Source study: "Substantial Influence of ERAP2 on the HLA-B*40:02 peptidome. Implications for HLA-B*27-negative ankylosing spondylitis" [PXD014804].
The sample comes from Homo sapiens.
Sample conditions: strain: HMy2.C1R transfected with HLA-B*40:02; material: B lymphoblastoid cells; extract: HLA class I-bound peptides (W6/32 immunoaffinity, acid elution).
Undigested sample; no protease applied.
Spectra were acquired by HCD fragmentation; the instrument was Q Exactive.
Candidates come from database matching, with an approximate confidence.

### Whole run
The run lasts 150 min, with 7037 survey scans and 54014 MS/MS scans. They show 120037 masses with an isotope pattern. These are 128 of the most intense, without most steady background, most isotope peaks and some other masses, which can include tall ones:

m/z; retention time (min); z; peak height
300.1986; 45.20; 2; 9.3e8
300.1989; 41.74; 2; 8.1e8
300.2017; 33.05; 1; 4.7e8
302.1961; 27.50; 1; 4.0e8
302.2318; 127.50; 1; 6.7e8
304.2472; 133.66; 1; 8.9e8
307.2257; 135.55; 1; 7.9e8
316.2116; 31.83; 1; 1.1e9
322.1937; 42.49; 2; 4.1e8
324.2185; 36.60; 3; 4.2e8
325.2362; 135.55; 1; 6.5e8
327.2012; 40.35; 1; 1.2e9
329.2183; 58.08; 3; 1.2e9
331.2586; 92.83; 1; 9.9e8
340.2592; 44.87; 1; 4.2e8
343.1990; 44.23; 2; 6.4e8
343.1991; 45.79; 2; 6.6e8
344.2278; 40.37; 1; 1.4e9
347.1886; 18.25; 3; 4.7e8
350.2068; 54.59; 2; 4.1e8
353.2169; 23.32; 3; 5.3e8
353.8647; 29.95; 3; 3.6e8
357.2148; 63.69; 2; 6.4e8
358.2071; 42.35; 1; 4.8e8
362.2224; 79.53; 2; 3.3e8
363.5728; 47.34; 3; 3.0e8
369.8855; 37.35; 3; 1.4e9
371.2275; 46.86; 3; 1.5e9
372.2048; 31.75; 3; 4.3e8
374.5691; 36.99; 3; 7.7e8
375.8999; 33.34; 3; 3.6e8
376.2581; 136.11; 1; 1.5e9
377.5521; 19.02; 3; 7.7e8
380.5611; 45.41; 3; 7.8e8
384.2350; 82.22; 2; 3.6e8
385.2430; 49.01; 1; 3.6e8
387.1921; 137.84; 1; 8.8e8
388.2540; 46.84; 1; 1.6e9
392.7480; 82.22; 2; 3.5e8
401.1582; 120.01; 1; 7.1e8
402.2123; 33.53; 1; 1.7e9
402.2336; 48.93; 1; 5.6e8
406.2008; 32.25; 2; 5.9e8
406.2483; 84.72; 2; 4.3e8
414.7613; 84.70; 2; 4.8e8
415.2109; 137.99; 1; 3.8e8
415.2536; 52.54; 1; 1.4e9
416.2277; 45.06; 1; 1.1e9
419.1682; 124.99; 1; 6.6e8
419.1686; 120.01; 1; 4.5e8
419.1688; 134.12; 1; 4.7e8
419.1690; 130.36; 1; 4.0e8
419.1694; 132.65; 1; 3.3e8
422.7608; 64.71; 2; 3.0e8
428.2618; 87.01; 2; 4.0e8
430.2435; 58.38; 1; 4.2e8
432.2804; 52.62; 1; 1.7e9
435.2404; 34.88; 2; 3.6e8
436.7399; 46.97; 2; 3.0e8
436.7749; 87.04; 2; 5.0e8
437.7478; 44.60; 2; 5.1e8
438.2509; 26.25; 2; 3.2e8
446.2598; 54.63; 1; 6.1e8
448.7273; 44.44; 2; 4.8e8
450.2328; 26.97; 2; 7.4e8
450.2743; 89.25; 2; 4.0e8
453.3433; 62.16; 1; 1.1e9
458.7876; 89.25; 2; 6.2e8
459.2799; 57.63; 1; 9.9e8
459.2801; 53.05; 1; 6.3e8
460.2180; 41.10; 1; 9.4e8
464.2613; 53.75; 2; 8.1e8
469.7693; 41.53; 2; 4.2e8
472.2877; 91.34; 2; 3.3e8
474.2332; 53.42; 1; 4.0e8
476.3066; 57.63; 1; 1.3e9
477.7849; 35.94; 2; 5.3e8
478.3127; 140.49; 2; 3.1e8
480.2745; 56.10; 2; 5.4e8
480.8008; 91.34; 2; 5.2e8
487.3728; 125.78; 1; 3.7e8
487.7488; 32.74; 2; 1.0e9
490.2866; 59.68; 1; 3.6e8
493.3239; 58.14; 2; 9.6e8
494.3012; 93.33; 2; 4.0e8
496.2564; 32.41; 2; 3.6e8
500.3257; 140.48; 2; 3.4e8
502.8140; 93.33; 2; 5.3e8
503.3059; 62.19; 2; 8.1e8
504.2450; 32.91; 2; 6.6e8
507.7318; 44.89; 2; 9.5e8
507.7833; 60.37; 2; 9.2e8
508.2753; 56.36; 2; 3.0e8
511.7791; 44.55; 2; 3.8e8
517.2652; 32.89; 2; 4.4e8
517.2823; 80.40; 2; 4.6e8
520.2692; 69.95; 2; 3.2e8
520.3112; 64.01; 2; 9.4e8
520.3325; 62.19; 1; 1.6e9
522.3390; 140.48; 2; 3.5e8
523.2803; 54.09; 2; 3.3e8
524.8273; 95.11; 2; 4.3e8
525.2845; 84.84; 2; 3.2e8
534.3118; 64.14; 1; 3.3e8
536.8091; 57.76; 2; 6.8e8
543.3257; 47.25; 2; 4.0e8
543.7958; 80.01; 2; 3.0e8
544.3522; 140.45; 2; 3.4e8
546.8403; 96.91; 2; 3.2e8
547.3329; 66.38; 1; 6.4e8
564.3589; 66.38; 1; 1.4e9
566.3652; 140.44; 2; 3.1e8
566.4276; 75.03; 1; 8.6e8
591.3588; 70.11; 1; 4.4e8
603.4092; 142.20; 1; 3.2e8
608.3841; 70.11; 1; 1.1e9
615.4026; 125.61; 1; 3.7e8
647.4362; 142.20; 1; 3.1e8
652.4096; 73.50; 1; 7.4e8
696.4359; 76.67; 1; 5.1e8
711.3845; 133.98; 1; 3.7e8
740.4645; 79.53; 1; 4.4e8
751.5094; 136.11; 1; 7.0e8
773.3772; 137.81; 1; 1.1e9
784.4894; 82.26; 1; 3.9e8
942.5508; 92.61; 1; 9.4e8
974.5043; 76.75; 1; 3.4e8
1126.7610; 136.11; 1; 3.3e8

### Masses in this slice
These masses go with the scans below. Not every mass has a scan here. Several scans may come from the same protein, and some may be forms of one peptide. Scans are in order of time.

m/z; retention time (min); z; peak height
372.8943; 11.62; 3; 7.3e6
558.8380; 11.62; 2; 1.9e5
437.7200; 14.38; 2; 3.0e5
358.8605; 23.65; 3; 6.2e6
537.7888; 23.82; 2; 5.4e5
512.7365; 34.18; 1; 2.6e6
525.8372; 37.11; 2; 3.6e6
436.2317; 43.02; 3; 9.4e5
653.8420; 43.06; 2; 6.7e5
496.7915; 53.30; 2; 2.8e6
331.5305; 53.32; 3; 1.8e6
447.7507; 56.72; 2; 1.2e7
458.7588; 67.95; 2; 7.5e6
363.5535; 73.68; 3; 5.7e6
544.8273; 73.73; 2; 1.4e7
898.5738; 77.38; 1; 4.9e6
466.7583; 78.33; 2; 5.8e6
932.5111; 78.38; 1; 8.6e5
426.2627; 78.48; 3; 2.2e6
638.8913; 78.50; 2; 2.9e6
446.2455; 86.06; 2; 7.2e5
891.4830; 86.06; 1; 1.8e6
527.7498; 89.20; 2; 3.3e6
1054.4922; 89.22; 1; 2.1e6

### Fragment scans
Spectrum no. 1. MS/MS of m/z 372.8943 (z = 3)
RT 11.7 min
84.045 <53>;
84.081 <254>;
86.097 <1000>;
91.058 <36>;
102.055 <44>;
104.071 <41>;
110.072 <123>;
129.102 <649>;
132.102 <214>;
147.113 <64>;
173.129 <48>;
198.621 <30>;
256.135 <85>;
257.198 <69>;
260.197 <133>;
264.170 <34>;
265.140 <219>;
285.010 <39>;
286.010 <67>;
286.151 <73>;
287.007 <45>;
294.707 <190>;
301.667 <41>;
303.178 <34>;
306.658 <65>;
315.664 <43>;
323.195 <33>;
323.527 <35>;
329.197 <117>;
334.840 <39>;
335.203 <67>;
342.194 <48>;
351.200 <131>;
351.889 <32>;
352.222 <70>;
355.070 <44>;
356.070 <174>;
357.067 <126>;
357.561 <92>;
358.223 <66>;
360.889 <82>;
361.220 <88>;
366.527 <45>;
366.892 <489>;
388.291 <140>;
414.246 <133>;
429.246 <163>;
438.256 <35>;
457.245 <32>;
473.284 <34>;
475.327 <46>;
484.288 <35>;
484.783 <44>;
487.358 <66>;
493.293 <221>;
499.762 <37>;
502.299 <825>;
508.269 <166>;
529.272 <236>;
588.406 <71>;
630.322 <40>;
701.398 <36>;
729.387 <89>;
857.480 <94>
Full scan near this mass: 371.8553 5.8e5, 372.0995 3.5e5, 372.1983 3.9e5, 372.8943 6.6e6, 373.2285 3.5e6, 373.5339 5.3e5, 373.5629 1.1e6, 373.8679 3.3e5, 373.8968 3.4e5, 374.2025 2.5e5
Candidates: {"REKDTVKKL": "very likely"}
Explained peaks:
* 86.10 = L/I immonium
* 366.89 = precursor-H2O^3+
* 84.08 = K-NH3 immonium
* 529.27 = b4
* 493.29 = b8^2+
* 265.14 = b4^2+
* 132.10 = y1
* 294.71 = y5^2+
* 429.25 = b7^2+
* 388.29 = y3
* 414.25 = b3
* 260.20 = y2
* 857.48 = b7
* 729.39 = b6
* 256.14 = b4-H2O^2+
* 286.15 = b2
* 588.41 = y5
* 352.22 = y6^2+
* 257.20 = KK internal
* 487.36 = y4
* 306.66 = b5-H2O^2+
* 84.05 = E-H2O immonium
* 102.06 = E immonium
* 484.78 = b8-NH3^2+
* 315.66 = b5^2+
* 630.32 = b5
* 701.40 = a6
* 484.29 = b8-H2O^2+
* 198.62 = b3-H2O^2+

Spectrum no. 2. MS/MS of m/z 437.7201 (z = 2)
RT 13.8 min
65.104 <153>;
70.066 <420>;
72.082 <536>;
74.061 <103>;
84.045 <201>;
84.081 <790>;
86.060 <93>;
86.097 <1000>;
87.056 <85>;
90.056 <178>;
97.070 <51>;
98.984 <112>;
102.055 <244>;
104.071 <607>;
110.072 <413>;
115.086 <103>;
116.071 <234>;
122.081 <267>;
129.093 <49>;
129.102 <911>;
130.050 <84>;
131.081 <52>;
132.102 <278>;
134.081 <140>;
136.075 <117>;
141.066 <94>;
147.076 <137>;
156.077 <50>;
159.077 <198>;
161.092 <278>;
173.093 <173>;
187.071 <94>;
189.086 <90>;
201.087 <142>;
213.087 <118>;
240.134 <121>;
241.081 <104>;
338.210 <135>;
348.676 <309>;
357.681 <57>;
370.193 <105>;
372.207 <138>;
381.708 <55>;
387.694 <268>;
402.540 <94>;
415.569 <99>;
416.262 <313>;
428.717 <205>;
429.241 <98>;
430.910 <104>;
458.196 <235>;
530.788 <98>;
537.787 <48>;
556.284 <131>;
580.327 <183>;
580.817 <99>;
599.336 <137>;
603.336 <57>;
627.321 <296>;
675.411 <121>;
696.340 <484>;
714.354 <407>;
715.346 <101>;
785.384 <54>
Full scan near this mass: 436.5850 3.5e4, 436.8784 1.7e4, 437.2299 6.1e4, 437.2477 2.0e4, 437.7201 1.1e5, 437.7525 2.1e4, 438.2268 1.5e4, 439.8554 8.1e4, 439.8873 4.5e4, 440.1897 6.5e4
Candidates: {"EARAQASAA": "toss-up", "REVGGGASAA": "long shot"}
Explained peaks (top candidate):
* 696.34 = b7-H2O
* 714.35 = b7
* 348.68 = b7-H2O^2+
* 627.32 = b6
* 161.09 = y2
* 102.06 = a1
* 428.72 = precursor-H2O^2+
* 84.05 = E-H2O immonium
* 90.06 = y1
* 173.09 = a2
* 201.09 = b2
* 556.28 = b5
* 357.68 = b7^2+
* 785.38 = b8

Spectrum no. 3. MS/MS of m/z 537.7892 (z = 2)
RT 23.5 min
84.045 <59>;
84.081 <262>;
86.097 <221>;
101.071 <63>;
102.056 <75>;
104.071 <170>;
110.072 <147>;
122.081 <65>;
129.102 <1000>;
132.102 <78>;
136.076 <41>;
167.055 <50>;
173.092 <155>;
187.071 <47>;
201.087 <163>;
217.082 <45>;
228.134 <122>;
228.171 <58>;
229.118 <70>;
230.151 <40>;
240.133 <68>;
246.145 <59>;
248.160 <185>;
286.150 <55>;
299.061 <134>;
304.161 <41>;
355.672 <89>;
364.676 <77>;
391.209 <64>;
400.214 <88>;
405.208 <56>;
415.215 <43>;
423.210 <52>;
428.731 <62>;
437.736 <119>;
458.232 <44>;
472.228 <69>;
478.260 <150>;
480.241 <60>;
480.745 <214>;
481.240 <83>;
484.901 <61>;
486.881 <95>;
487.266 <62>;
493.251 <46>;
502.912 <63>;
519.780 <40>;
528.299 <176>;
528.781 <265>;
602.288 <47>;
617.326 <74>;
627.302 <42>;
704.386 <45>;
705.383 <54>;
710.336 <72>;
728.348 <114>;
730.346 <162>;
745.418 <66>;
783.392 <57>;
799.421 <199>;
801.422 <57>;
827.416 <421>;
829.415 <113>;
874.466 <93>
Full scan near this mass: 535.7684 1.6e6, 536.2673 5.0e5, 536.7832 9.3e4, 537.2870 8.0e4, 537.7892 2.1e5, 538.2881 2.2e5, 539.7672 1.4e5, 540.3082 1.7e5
Candidates: {"REHFGTVKT": "near certain"}
Explained peaks:
* 827.42 = b7
* 528.78 = precursor-H2O^2+
* 84.08 = K-NH3 immonium
* 799.42 = a7
* 248.16 = y2
* 478.26 = b8^2+
* 110.07 = H immonium
* 728.35 = b6
* 355.67 = b6-H2O^2+
* 364.68 = b6^2+
* 102.06 = y1-H2O
* 710.34 = b6-H2O
* 84.05 = E-H2O immonium
* 405.21 = b7-H2O^2+
* 286.15 = b2
* 423.21 = b3
* 627.30 = b5
* 230.15 = y2-H2O

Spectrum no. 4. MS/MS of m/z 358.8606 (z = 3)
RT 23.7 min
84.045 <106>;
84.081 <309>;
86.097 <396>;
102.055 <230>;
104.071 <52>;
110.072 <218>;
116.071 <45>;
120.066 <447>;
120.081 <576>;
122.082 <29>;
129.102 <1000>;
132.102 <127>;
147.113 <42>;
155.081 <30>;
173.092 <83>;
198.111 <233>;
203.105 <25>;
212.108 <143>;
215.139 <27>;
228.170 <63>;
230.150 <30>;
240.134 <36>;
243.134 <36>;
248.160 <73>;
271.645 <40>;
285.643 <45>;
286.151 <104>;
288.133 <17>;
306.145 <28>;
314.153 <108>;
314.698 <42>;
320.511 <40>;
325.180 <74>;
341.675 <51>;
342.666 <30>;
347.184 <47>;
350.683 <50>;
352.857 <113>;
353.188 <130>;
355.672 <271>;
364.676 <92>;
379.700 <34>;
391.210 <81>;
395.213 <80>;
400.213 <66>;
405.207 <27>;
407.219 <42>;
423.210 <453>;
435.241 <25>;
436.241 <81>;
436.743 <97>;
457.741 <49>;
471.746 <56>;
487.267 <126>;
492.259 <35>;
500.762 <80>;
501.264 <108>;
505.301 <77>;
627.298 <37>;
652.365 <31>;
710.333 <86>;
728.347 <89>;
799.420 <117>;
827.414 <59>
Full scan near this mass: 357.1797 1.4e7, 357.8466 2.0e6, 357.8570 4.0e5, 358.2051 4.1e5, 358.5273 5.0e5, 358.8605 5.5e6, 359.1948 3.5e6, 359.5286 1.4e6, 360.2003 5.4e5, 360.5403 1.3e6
The same neutral mass as scan 3, in a different charge state and at about the same time. The peaks in common include that scan's b2, b3, b5, b6, b6^2+, b7 and y2.
Candidates: {"REHFGTVKT": "near certain"}
Explained peaks:
* 120.08 = F immonium
* 423.21 = b3
* 120.07 = y1
* 84.08 = K-NH3 immonium
* 355.67 = b6-H2O^2+
* 102.06 = y1-H2O
* 110.07 = H immonium
* 212.11 = b3^2+
* 353.19 = precursor-NH3^3+
* 799.42 = a7
* 352.86 = precursor-H2O^3+
* 314.15 = b5^2+
* 84.05 = E-H2O immonium
* 286.15 = b2
* 364.68 = b6^2+
* 728.35 = b6
* 710.33 = b6-H2O
* 395.21 = y7^2+
* 505.30 = y5
* 248.16 = y2
* 228.17 = VK internal
* 827.41 = b7
* 285.64 = b4^2+
* 116.07 = y2-NH3^2+
* 627.30 = b5
* 652.37 = y6
* 230.15 = y2-H2O
* 306.15 = FGT internal
* 203.11 = b3-H2O^2+
* 288.13 = FGT-H2O internal

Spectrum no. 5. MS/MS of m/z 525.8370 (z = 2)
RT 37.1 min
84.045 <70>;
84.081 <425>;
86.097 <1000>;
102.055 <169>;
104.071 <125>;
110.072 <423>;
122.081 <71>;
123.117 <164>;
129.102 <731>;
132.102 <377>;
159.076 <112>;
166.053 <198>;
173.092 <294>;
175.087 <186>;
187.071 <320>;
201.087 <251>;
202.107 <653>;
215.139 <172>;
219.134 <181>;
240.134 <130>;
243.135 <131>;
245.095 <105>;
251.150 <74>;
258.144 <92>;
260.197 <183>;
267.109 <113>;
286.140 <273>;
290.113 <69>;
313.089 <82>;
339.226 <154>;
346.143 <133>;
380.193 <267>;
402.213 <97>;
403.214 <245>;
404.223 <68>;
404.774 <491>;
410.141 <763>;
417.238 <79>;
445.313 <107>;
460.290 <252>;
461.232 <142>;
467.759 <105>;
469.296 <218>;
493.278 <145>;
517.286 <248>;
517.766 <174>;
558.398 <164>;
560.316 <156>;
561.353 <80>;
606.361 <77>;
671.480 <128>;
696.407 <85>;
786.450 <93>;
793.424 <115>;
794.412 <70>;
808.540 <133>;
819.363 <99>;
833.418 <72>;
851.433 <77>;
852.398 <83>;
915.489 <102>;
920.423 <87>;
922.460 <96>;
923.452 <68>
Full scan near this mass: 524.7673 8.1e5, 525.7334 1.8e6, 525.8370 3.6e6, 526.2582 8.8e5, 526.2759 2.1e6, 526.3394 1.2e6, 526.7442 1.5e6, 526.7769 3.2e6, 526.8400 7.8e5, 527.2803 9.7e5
Candidates: {"IEHLIGKKL": "near certain"}
Explained peaks:
* 86.10 = L/I immonium
* 404.77 = y7^2+
* 84.08 = K-NH3 immonium
* 110.07 = H immonium
* 132.10 = y1
* 380.19 = b3
* 460.29 = b8^2+
* 469.30 = y8^2+
* 260.20 = y2
* 215.14 = a2
* 102.06 = E immonium
* 558.40 = y5
* 493.28 = b4
* 808.54 = y7
* 243.14 = b2
* 671.48 = y6
* 445.31 = y4
* 606.36 = b5
* 84.05 = E-H2O immonium

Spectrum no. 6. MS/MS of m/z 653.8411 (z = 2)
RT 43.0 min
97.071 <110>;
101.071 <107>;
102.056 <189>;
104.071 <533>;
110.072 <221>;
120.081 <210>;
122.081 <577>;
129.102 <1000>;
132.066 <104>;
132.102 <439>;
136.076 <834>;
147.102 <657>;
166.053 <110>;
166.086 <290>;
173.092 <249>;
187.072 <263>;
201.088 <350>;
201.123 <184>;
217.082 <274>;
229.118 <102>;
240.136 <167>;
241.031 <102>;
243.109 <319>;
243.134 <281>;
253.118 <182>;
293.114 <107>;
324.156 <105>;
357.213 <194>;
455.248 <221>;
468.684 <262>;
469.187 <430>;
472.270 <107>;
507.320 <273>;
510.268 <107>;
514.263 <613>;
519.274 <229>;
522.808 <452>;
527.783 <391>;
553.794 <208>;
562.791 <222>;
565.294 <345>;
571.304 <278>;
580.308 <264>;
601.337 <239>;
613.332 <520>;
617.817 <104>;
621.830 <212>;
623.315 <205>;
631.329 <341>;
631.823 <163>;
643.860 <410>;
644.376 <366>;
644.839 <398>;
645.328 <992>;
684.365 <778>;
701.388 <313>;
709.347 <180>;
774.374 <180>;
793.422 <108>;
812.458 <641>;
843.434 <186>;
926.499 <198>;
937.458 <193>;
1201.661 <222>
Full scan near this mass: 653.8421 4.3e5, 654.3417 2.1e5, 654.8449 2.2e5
Candidates: {"REIDVAKNQSF": "near certain"}
Explained peaks:
* 645.33 = precursor-NH3^2+
* 684.37 = b6
* 812.46 = b7
* 514.26 = b4
* 613.33 = b5
* 644.84 = precursor-H2O^2+
* 527.78 = b9^2+
* 166.09 = y1
* 571.30 = b10^2+
* 519.27 = b9-NH3^2+
* 562.79 = b10-NH3^2+
* 455.25 = b8-NH3^2+
* 120.08 = F immonium
* 623.32 = y5
* 926.50 = b8
* 102.06 = E immonium
* 253.12 = y2
* 793.42 = y7
* 101.07 = Q immonium

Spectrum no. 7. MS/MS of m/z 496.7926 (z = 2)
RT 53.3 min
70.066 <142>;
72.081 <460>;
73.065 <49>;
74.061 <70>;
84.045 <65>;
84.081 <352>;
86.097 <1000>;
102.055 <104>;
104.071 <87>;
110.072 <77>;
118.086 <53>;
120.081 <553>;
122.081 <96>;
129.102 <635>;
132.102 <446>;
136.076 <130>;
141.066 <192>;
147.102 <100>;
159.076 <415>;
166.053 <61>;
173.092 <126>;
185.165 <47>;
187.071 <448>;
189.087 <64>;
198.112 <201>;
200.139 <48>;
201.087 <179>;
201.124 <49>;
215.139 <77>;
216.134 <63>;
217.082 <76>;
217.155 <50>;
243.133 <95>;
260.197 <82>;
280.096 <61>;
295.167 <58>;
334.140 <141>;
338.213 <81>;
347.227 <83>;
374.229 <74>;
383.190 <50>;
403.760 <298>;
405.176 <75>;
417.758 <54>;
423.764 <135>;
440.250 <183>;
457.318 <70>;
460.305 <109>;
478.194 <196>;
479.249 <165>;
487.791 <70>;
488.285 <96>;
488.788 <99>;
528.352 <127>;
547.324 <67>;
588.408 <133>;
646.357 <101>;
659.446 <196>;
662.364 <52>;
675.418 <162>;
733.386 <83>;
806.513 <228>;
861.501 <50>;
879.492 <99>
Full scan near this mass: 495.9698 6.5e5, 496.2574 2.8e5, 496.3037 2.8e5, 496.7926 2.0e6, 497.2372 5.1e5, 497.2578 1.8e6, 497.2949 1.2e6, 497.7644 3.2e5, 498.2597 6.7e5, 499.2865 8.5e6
Candidates: {"GEFAKLSKI": "near certain"}
Explained peaks:
* 86.10 = L/I immonium
* 120.08 = F immonium
* 187.07 = b2
* 132.10 = y1
* 159.08 = a2
* 84.08 = K-NH3 immonium
* 403.76 = y7^2+
* 806.51 = y7
* 659.45 = y6
* 334.14 = b3
* 588.41 = y5
* 102.06 = E immonium
* 646.36 = b6
* 733.39 = b7
* 347.23 = y3
* 260.20 = y2
* 405.18 = b4
* 487.79 = precursor-H2O^2+
* 84.05 = E-H2O immonium
* 216.13 = SK internal
* 201.12 = LS internal
* 200.14 = AK internal

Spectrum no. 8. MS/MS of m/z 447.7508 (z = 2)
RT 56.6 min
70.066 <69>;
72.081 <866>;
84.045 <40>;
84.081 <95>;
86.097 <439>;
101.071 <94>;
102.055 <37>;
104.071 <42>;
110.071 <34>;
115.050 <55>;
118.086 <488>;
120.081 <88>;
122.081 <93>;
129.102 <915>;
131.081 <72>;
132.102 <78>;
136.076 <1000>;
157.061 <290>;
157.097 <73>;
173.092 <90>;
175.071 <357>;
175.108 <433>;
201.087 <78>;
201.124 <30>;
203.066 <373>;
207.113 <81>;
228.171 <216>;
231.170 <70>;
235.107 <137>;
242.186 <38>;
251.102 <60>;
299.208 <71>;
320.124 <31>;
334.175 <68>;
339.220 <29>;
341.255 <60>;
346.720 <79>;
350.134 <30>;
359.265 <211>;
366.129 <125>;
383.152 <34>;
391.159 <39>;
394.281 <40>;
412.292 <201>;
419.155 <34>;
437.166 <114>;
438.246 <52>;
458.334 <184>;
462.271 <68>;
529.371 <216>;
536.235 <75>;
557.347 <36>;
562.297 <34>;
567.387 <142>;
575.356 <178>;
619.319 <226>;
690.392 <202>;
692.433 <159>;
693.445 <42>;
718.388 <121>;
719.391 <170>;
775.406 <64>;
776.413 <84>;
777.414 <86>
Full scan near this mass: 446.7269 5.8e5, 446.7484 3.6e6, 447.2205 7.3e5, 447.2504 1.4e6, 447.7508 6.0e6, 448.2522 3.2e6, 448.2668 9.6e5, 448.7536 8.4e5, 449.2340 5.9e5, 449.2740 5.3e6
Candidates: {"SDYAVKIV": "near certain"}
Explained peaks:
* 136.08 = Y immonium
* 72.08 = V immonium
* 118.09 = y1
* 86.10 = L/I immonium
* 203.07 = b2
* 175.07 = a2
* 228.17 = VK internal
* 529.37 = y5
* 359.27 = y3
* 412.29 = AVKI internal
* 458.33 = y4
* 692.43 = y6
* 235.11 = YA internal
* 366.13 = b3
* 437.17 = b4
* 84.08 = K-NH3 immonium
* 777.41 = b7
* 207.11 = YA-CO internal
* 346.72 = y6^2+
* 536.24 = b5
* 299.21 = AVK internal
* 231.17 = y2
* 462.27 = YAVK internal
* 334.18 = YAV internal
* 341.26 = y3-H2O
* 242.19 = KI internal
* 419.16 = b4-H2O
* 350.13 = DYA internal

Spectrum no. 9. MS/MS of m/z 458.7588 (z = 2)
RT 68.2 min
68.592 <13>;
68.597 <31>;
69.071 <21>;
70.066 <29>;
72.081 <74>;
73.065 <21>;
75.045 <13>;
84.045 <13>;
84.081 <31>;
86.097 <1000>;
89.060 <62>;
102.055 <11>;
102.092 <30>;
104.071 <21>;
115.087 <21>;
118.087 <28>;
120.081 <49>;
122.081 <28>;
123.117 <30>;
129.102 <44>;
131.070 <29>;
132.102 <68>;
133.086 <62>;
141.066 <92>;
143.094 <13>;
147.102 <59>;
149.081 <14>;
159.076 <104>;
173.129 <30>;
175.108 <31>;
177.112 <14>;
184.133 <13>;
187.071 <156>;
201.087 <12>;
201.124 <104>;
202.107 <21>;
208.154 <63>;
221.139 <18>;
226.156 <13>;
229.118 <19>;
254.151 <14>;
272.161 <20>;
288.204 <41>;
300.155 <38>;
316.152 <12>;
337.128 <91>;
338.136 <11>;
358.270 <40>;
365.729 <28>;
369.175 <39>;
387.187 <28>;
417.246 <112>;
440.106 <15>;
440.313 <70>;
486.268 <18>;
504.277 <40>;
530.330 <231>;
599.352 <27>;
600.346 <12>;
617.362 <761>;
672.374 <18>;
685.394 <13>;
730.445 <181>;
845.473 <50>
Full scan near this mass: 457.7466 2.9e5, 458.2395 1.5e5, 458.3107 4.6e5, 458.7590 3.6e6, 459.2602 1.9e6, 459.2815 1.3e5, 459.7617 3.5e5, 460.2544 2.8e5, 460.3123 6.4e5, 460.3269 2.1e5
Candidates: {"ADISLERL": "near certain"}
Explained peaks:
* 86.10 = L/I immonium
* 617.36 = y5
* 530.33 = y4
* 730.45 = y6
* 187.07 = b2
* 417.25 = y3
* 159.08 = a2
* 201.12 = IS internal
* 132.10 = y1
* 845.47 = y7
* 288.20 = y2
* 369.18 = b4-H2O
* 300.16 = b3
* 173.13 = IS-CO internal
* 387.19 = b4
* 365.73 = y6^2+
* 599.35 = y5-H2O
* 272.16 = a3
* 229.12 = DI internal
* 486.27 = SLER internal
* 84.05 = E-H2O immonium
* 316.15 = DIS internal
* 102.06 = E immonium

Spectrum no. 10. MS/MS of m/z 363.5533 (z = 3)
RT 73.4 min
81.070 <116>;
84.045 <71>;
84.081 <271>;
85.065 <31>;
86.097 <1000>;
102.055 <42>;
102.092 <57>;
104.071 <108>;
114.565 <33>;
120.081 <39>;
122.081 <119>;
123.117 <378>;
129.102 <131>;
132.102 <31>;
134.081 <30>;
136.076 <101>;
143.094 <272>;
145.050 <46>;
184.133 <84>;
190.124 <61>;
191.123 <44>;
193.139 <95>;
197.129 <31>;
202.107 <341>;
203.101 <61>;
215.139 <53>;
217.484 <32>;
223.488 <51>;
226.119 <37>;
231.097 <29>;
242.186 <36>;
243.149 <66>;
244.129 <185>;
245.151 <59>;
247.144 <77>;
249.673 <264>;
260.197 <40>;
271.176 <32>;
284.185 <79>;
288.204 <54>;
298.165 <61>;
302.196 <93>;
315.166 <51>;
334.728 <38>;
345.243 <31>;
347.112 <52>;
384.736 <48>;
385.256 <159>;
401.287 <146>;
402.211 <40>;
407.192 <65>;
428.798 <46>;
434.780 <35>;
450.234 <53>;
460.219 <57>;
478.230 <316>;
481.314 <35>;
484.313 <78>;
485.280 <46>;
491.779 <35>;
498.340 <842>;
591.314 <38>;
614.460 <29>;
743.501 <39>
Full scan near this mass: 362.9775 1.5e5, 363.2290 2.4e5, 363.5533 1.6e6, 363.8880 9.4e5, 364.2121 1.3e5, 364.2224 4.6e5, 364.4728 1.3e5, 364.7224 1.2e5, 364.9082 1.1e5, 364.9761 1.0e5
Candidates: {"KDAYLPLRL": "near certain"}
Explained peaks:
* 86.10 = L/I immonium
* 498.34 = y4
* 478.23 = b4
* 84.08 = K-NH3 immonium
* 249.67 = y4^2+
* 244.13 = b2
* 401.29 = y3
* 136.08 = Y immonium
* 460.22 = b4-H2O
* 288.20 = y2
* 450.23 = a4
* 315.17 = b3
* 591.31 = b5
* 226.12 = b2-H2O
* 481.31 = y4-NH3
* 271.18 = y2-NH3
* 132.10 = y1

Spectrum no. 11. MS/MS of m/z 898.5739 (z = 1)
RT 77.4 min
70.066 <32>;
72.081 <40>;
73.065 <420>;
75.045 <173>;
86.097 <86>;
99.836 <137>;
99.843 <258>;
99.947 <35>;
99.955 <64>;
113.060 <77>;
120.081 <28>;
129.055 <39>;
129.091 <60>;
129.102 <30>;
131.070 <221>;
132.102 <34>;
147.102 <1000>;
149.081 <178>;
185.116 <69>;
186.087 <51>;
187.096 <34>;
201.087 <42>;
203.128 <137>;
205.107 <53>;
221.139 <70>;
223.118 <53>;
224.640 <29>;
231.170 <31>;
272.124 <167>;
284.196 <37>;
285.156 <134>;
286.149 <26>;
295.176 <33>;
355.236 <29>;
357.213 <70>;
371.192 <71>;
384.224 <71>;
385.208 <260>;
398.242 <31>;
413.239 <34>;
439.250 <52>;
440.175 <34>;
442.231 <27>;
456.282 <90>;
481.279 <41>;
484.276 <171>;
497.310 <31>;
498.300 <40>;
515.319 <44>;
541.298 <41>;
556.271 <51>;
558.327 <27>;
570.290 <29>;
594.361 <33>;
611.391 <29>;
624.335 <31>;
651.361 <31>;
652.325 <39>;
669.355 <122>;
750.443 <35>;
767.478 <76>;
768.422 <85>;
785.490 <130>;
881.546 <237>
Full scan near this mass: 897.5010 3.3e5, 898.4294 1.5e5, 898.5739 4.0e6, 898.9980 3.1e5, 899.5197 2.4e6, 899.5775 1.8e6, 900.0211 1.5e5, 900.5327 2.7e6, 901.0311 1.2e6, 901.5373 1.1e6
Candidates: {"REIVIGVL": "toss-up", "VERLLGVL": "long shot"}
Explained peaks (top candidate):
* 881.55 = precursor-NH3
* 86.10 = L/I immonium
* 767.48 = b7
* 481.28 = b4-NH3
* 498.30 = b4
* 72.08 = V immonium
* 750.44 = b7-NH3
* 132.10 = y1
* 594.36 = b5-NH3
* 231.17 = y2
* 611.39 = b5
* 286.15 = b2

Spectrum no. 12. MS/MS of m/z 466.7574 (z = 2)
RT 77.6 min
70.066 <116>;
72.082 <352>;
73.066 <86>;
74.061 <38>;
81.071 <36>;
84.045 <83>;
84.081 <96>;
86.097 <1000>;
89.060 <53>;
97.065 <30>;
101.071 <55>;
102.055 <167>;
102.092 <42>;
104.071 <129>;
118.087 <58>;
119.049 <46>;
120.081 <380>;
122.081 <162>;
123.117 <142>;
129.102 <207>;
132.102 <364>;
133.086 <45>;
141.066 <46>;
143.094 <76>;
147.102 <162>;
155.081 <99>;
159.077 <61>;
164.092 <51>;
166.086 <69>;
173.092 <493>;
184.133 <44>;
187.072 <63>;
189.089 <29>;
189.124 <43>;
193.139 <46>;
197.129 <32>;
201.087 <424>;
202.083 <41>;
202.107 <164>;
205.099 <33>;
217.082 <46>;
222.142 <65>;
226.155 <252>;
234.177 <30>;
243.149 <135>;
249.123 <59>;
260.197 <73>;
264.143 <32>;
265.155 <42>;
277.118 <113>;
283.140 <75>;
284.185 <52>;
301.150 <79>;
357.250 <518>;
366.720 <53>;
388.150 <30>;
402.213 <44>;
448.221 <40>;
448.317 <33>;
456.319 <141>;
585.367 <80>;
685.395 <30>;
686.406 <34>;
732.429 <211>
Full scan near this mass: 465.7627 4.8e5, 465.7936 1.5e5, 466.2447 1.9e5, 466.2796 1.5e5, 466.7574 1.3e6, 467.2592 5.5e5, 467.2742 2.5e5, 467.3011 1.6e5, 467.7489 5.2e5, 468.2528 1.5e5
Candidates: {"AEFEVPKL": "near certain"}
Explained peaks:
* 86.10 = L/I immonium
* 357.25 = y3
* 173.09 = a2
* 201.09 = b2
* 120.08 = F immonium
* 132.10 = y1
* 72.08 = V immonium
* 226.16 = PK internal
* 732.43 = y6
* 102.06 = E immonium
* 456.32 = y4
* 70.07 = P immonium
* 277.12 = EF internal
* 84.08 = K-NH3 immonium
* 84.05 = E-H2O immonium
* 585.37 = y5
* 260.20 = y2
* 249.12 = EF-CO internal
* 366.72 = y6^2+
* 197.13 = VP internal

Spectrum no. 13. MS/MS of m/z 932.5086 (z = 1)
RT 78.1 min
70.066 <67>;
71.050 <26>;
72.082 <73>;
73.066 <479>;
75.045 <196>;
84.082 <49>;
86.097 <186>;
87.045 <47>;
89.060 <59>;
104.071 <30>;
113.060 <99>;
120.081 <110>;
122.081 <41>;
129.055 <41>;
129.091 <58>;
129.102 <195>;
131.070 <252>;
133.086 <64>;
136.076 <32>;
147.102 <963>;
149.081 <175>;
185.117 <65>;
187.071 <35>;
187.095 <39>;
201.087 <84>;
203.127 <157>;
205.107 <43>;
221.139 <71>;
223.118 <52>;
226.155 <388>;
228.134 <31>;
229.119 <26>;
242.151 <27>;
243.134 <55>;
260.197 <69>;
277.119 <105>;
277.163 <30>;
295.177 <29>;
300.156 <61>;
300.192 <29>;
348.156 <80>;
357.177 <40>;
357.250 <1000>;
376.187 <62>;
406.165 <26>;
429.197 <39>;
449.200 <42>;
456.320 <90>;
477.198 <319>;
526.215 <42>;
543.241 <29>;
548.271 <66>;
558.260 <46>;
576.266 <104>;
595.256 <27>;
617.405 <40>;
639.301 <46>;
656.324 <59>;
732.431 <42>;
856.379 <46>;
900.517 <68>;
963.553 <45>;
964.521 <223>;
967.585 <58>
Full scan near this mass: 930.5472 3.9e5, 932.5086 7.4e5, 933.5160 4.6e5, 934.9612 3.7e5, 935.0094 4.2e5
Same neutral mass as scan 12, at another charge and at about the same time. Shared peaks include that scan's b2, y2, y3, y4 and y6.
Candidates: {"AEFEVPKL": "near certain"}
Explained peaks:
* 357.25 = y3
* 477.20 = b4
* 86.10 = L/I immonium
* 120.08 = F immonium
* 576.27 = b5
* 456.32 = y4
* 201.09 = b2
* 348.16 = b3
* 72.08 = V immonium
* 260.20 = y2
* 70.07 = P immonium
* 548.27 = a5
* 376.19 = FEV internal
* 84.08 = K-NH3 immonium
* 558.26 = b5-H2O
* 732.43 = y6
* 406.17 = EFE internal

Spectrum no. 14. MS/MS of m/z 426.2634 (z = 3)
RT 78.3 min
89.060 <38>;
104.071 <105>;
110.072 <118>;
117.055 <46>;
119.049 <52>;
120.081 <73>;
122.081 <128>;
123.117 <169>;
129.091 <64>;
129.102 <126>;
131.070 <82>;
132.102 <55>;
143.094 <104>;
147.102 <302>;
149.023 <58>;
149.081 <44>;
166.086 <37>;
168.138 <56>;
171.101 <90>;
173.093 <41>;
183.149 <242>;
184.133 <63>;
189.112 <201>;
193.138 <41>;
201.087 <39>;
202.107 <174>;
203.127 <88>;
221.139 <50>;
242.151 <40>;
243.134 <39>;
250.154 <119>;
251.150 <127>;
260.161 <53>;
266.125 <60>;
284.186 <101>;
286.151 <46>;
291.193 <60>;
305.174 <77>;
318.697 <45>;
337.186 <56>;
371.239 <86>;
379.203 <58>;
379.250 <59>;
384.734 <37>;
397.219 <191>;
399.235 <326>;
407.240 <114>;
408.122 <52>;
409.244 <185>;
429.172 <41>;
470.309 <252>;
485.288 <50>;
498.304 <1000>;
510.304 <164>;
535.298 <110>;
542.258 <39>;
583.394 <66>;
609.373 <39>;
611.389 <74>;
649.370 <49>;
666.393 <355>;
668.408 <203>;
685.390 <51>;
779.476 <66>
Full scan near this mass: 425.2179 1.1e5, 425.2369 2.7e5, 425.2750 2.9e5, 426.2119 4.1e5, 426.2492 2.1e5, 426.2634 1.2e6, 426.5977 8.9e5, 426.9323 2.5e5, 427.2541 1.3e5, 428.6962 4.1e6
Candidates: {"REIVIGVLHQL": "near certain"}
Explained peaks:
* 498.30 = b4
* 666.39 = y6
* 399.24 = b3
* 470.31 = a4
* 668.41 = b6
* 397.22 = y3
* 510.30 = y4
* 110.07 = H immonium
* 407.24 = GVLH internal
* 371.24 = a3
* 611.39 = b5
* 779.48 = y7
* 583.39 = a5
* 132.10 = y1
* 260.16 = y2
* 649.37 = y6-NH3
* 286.15 = b2
* 242.15 = y2-H2O
* 609.37 = y5
* 243.13 = y2-NH3

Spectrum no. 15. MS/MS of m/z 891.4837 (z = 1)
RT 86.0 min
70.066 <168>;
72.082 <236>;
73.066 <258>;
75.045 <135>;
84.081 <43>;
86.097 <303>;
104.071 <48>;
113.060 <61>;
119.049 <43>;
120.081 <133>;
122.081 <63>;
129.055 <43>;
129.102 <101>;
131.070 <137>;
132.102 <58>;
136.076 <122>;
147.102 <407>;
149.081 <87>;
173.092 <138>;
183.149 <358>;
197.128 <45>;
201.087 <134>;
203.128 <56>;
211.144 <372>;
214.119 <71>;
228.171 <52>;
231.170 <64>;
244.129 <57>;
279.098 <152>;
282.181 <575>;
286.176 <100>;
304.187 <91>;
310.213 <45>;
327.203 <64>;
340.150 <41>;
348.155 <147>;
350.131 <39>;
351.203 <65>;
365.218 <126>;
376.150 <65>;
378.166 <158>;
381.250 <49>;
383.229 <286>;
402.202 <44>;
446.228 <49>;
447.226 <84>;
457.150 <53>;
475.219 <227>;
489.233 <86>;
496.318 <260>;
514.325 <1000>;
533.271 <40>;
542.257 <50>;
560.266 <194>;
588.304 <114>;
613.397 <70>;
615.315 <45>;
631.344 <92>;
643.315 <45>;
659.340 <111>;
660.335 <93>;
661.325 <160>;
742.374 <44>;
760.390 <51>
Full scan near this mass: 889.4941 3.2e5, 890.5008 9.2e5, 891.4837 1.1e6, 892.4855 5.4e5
Candidates: {"YDVPIATL": "near certain"}
Explained peaks:
* 514.33 = y5
* 282.18 = PIA internal
* 86.10 = L/I immonium
* 383.23 = PIAT internal
* 496.32 = y5-H2O
* 72.08 = V immonium
* 475.22 = b4
* 70.07 = P immonium
* 378.17 = b3
* 279.10 = b2
* 136.08 = Y immonium
* 588.30 = b5
* 659.34 = b6
* 286.18 = y3-H2O
* 631.34 = a6
* 304.19 = y3
* 447.23 = a4
* 613.40 = y6
* 132.10 = y1
* 760.39 = b7
* 381.25 = VPIA internal
* 310.21 = VPI internal
* 742.37 = b7-H2O

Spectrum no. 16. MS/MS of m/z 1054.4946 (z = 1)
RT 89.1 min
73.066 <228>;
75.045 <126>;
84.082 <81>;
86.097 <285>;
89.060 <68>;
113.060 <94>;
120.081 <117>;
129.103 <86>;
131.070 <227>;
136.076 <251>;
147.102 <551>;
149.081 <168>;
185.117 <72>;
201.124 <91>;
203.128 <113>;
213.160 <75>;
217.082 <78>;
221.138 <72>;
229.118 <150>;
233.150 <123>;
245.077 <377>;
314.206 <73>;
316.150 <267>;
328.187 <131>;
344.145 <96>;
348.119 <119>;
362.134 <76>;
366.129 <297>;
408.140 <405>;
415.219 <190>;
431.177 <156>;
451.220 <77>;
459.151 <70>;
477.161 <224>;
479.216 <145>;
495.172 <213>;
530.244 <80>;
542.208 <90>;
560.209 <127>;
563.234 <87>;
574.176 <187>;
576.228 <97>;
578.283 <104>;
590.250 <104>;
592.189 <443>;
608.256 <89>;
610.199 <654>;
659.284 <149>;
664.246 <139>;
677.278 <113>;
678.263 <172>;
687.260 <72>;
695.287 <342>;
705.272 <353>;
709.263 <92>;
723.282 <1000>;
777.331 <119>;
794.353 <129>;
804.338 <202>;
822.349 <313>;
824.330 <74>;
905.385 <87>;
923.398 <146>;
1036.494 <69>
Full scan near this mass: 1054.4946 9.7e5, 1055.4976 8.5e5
Candidates: {"DEYSDLVTL": "near certain"}
Explained peaks:
* 723.28 = b6
* 610.20 = b5
* 592.19 = b5-H2O
* 408.14 = b3
* 245.08 = b2
* 705.27 = b6-H2O
* 695.29 = a6
* 822.35 = b7
* 366.13 = YSD internal
* 86.10 = L/I immonium
* 316.15 = SDL internal
* 136.08 = Y immonium
* 477.16 = b4-H2O
* 495.17 = b4
* 804.34 = b7-H2O
* 415.22 = SDLV internal
* 229.12 = DL internal
* 923.40 = b8
* 479.22 = YSDL internal
* 328.19 = DLV internal
* 794.35 = a7
* 233.15 = y2
* 348.12 = YSD-H2O internal
* 201.12 = VT internal
* 905.39 = b8-H2O
* 217.08 = a2
* 213.16 = LV internal
* 314.21 = y3-H2O

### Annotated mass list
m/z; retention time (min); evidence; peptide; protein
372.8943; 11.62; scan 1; REKDTVKKL; RRBP1
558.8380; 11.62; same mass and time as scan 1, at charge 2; REKDTVKKL; RRBP1
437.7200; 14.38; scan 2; EARAQASAA (uncertain); -
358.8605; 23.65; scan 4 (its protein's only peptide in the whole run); REHFGTVKT; TSN (rests on one peptide)
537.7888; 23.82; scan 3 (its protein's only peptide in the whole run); REHFGTVKT; TSN (rests on one peptide)
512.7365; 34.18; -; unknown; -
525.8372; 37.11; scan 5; IEHLIGKKL; DDX47
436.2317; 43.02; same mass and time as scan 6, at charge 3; REIDVAKNQSF; SMC5
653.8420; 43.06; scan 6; REIDVAKNQSF; SMC5
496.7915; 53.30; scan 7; GEFAKLSKI; SMC5
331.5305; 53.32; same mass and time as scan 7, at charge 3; GEFAKLSKI; SMC5
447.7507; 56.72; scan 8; SDYAVKIV; PRMT1
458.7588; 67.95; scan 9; ADISLERL; GSDME
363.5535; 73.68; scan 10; KDAYLPLRL; POLD1
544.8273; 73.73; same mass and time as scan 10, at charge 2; KDAYLPLRL; POLD1
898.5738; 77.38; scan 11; REIVIGVL (uncertain); MLX, if the peptide is right
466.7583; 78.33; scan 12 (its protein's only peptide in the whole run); AEFEVPKL; FBXW8 (rests on one peptide)
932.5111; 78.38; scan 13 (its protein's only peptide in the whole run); AEFEVPKL; FBXW8 (rests on one peptide)
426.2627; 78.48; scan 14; REIVIGVLHQL; MLX
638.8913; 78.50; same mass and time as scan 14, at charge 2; REIVIGVLHQL; MLX
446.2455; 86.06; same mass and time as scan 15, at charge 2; YDVPIATL; POLD1
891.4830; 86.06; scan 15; YDVPIATL; POLD1
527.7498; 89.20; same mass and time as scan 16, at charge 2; DEYSDLVTL; IQGAP1
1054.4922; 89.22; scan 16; DEYSDLVTL; IQGAP1

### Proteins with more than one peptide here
- Scans 6 and 7: 2 peptides of Structural maintenance of chromosomes protein 5 (SMC5, Q8IY18). These scans cover residues 138-148 and 185-193 of its 1101 residues.
- Scans 10 and 15: 2 peptides of DNA polymerase delta catalytic subunit (POLD1, P28340). These scans cover residues 514-522 and 594-601 of its 1107 residues.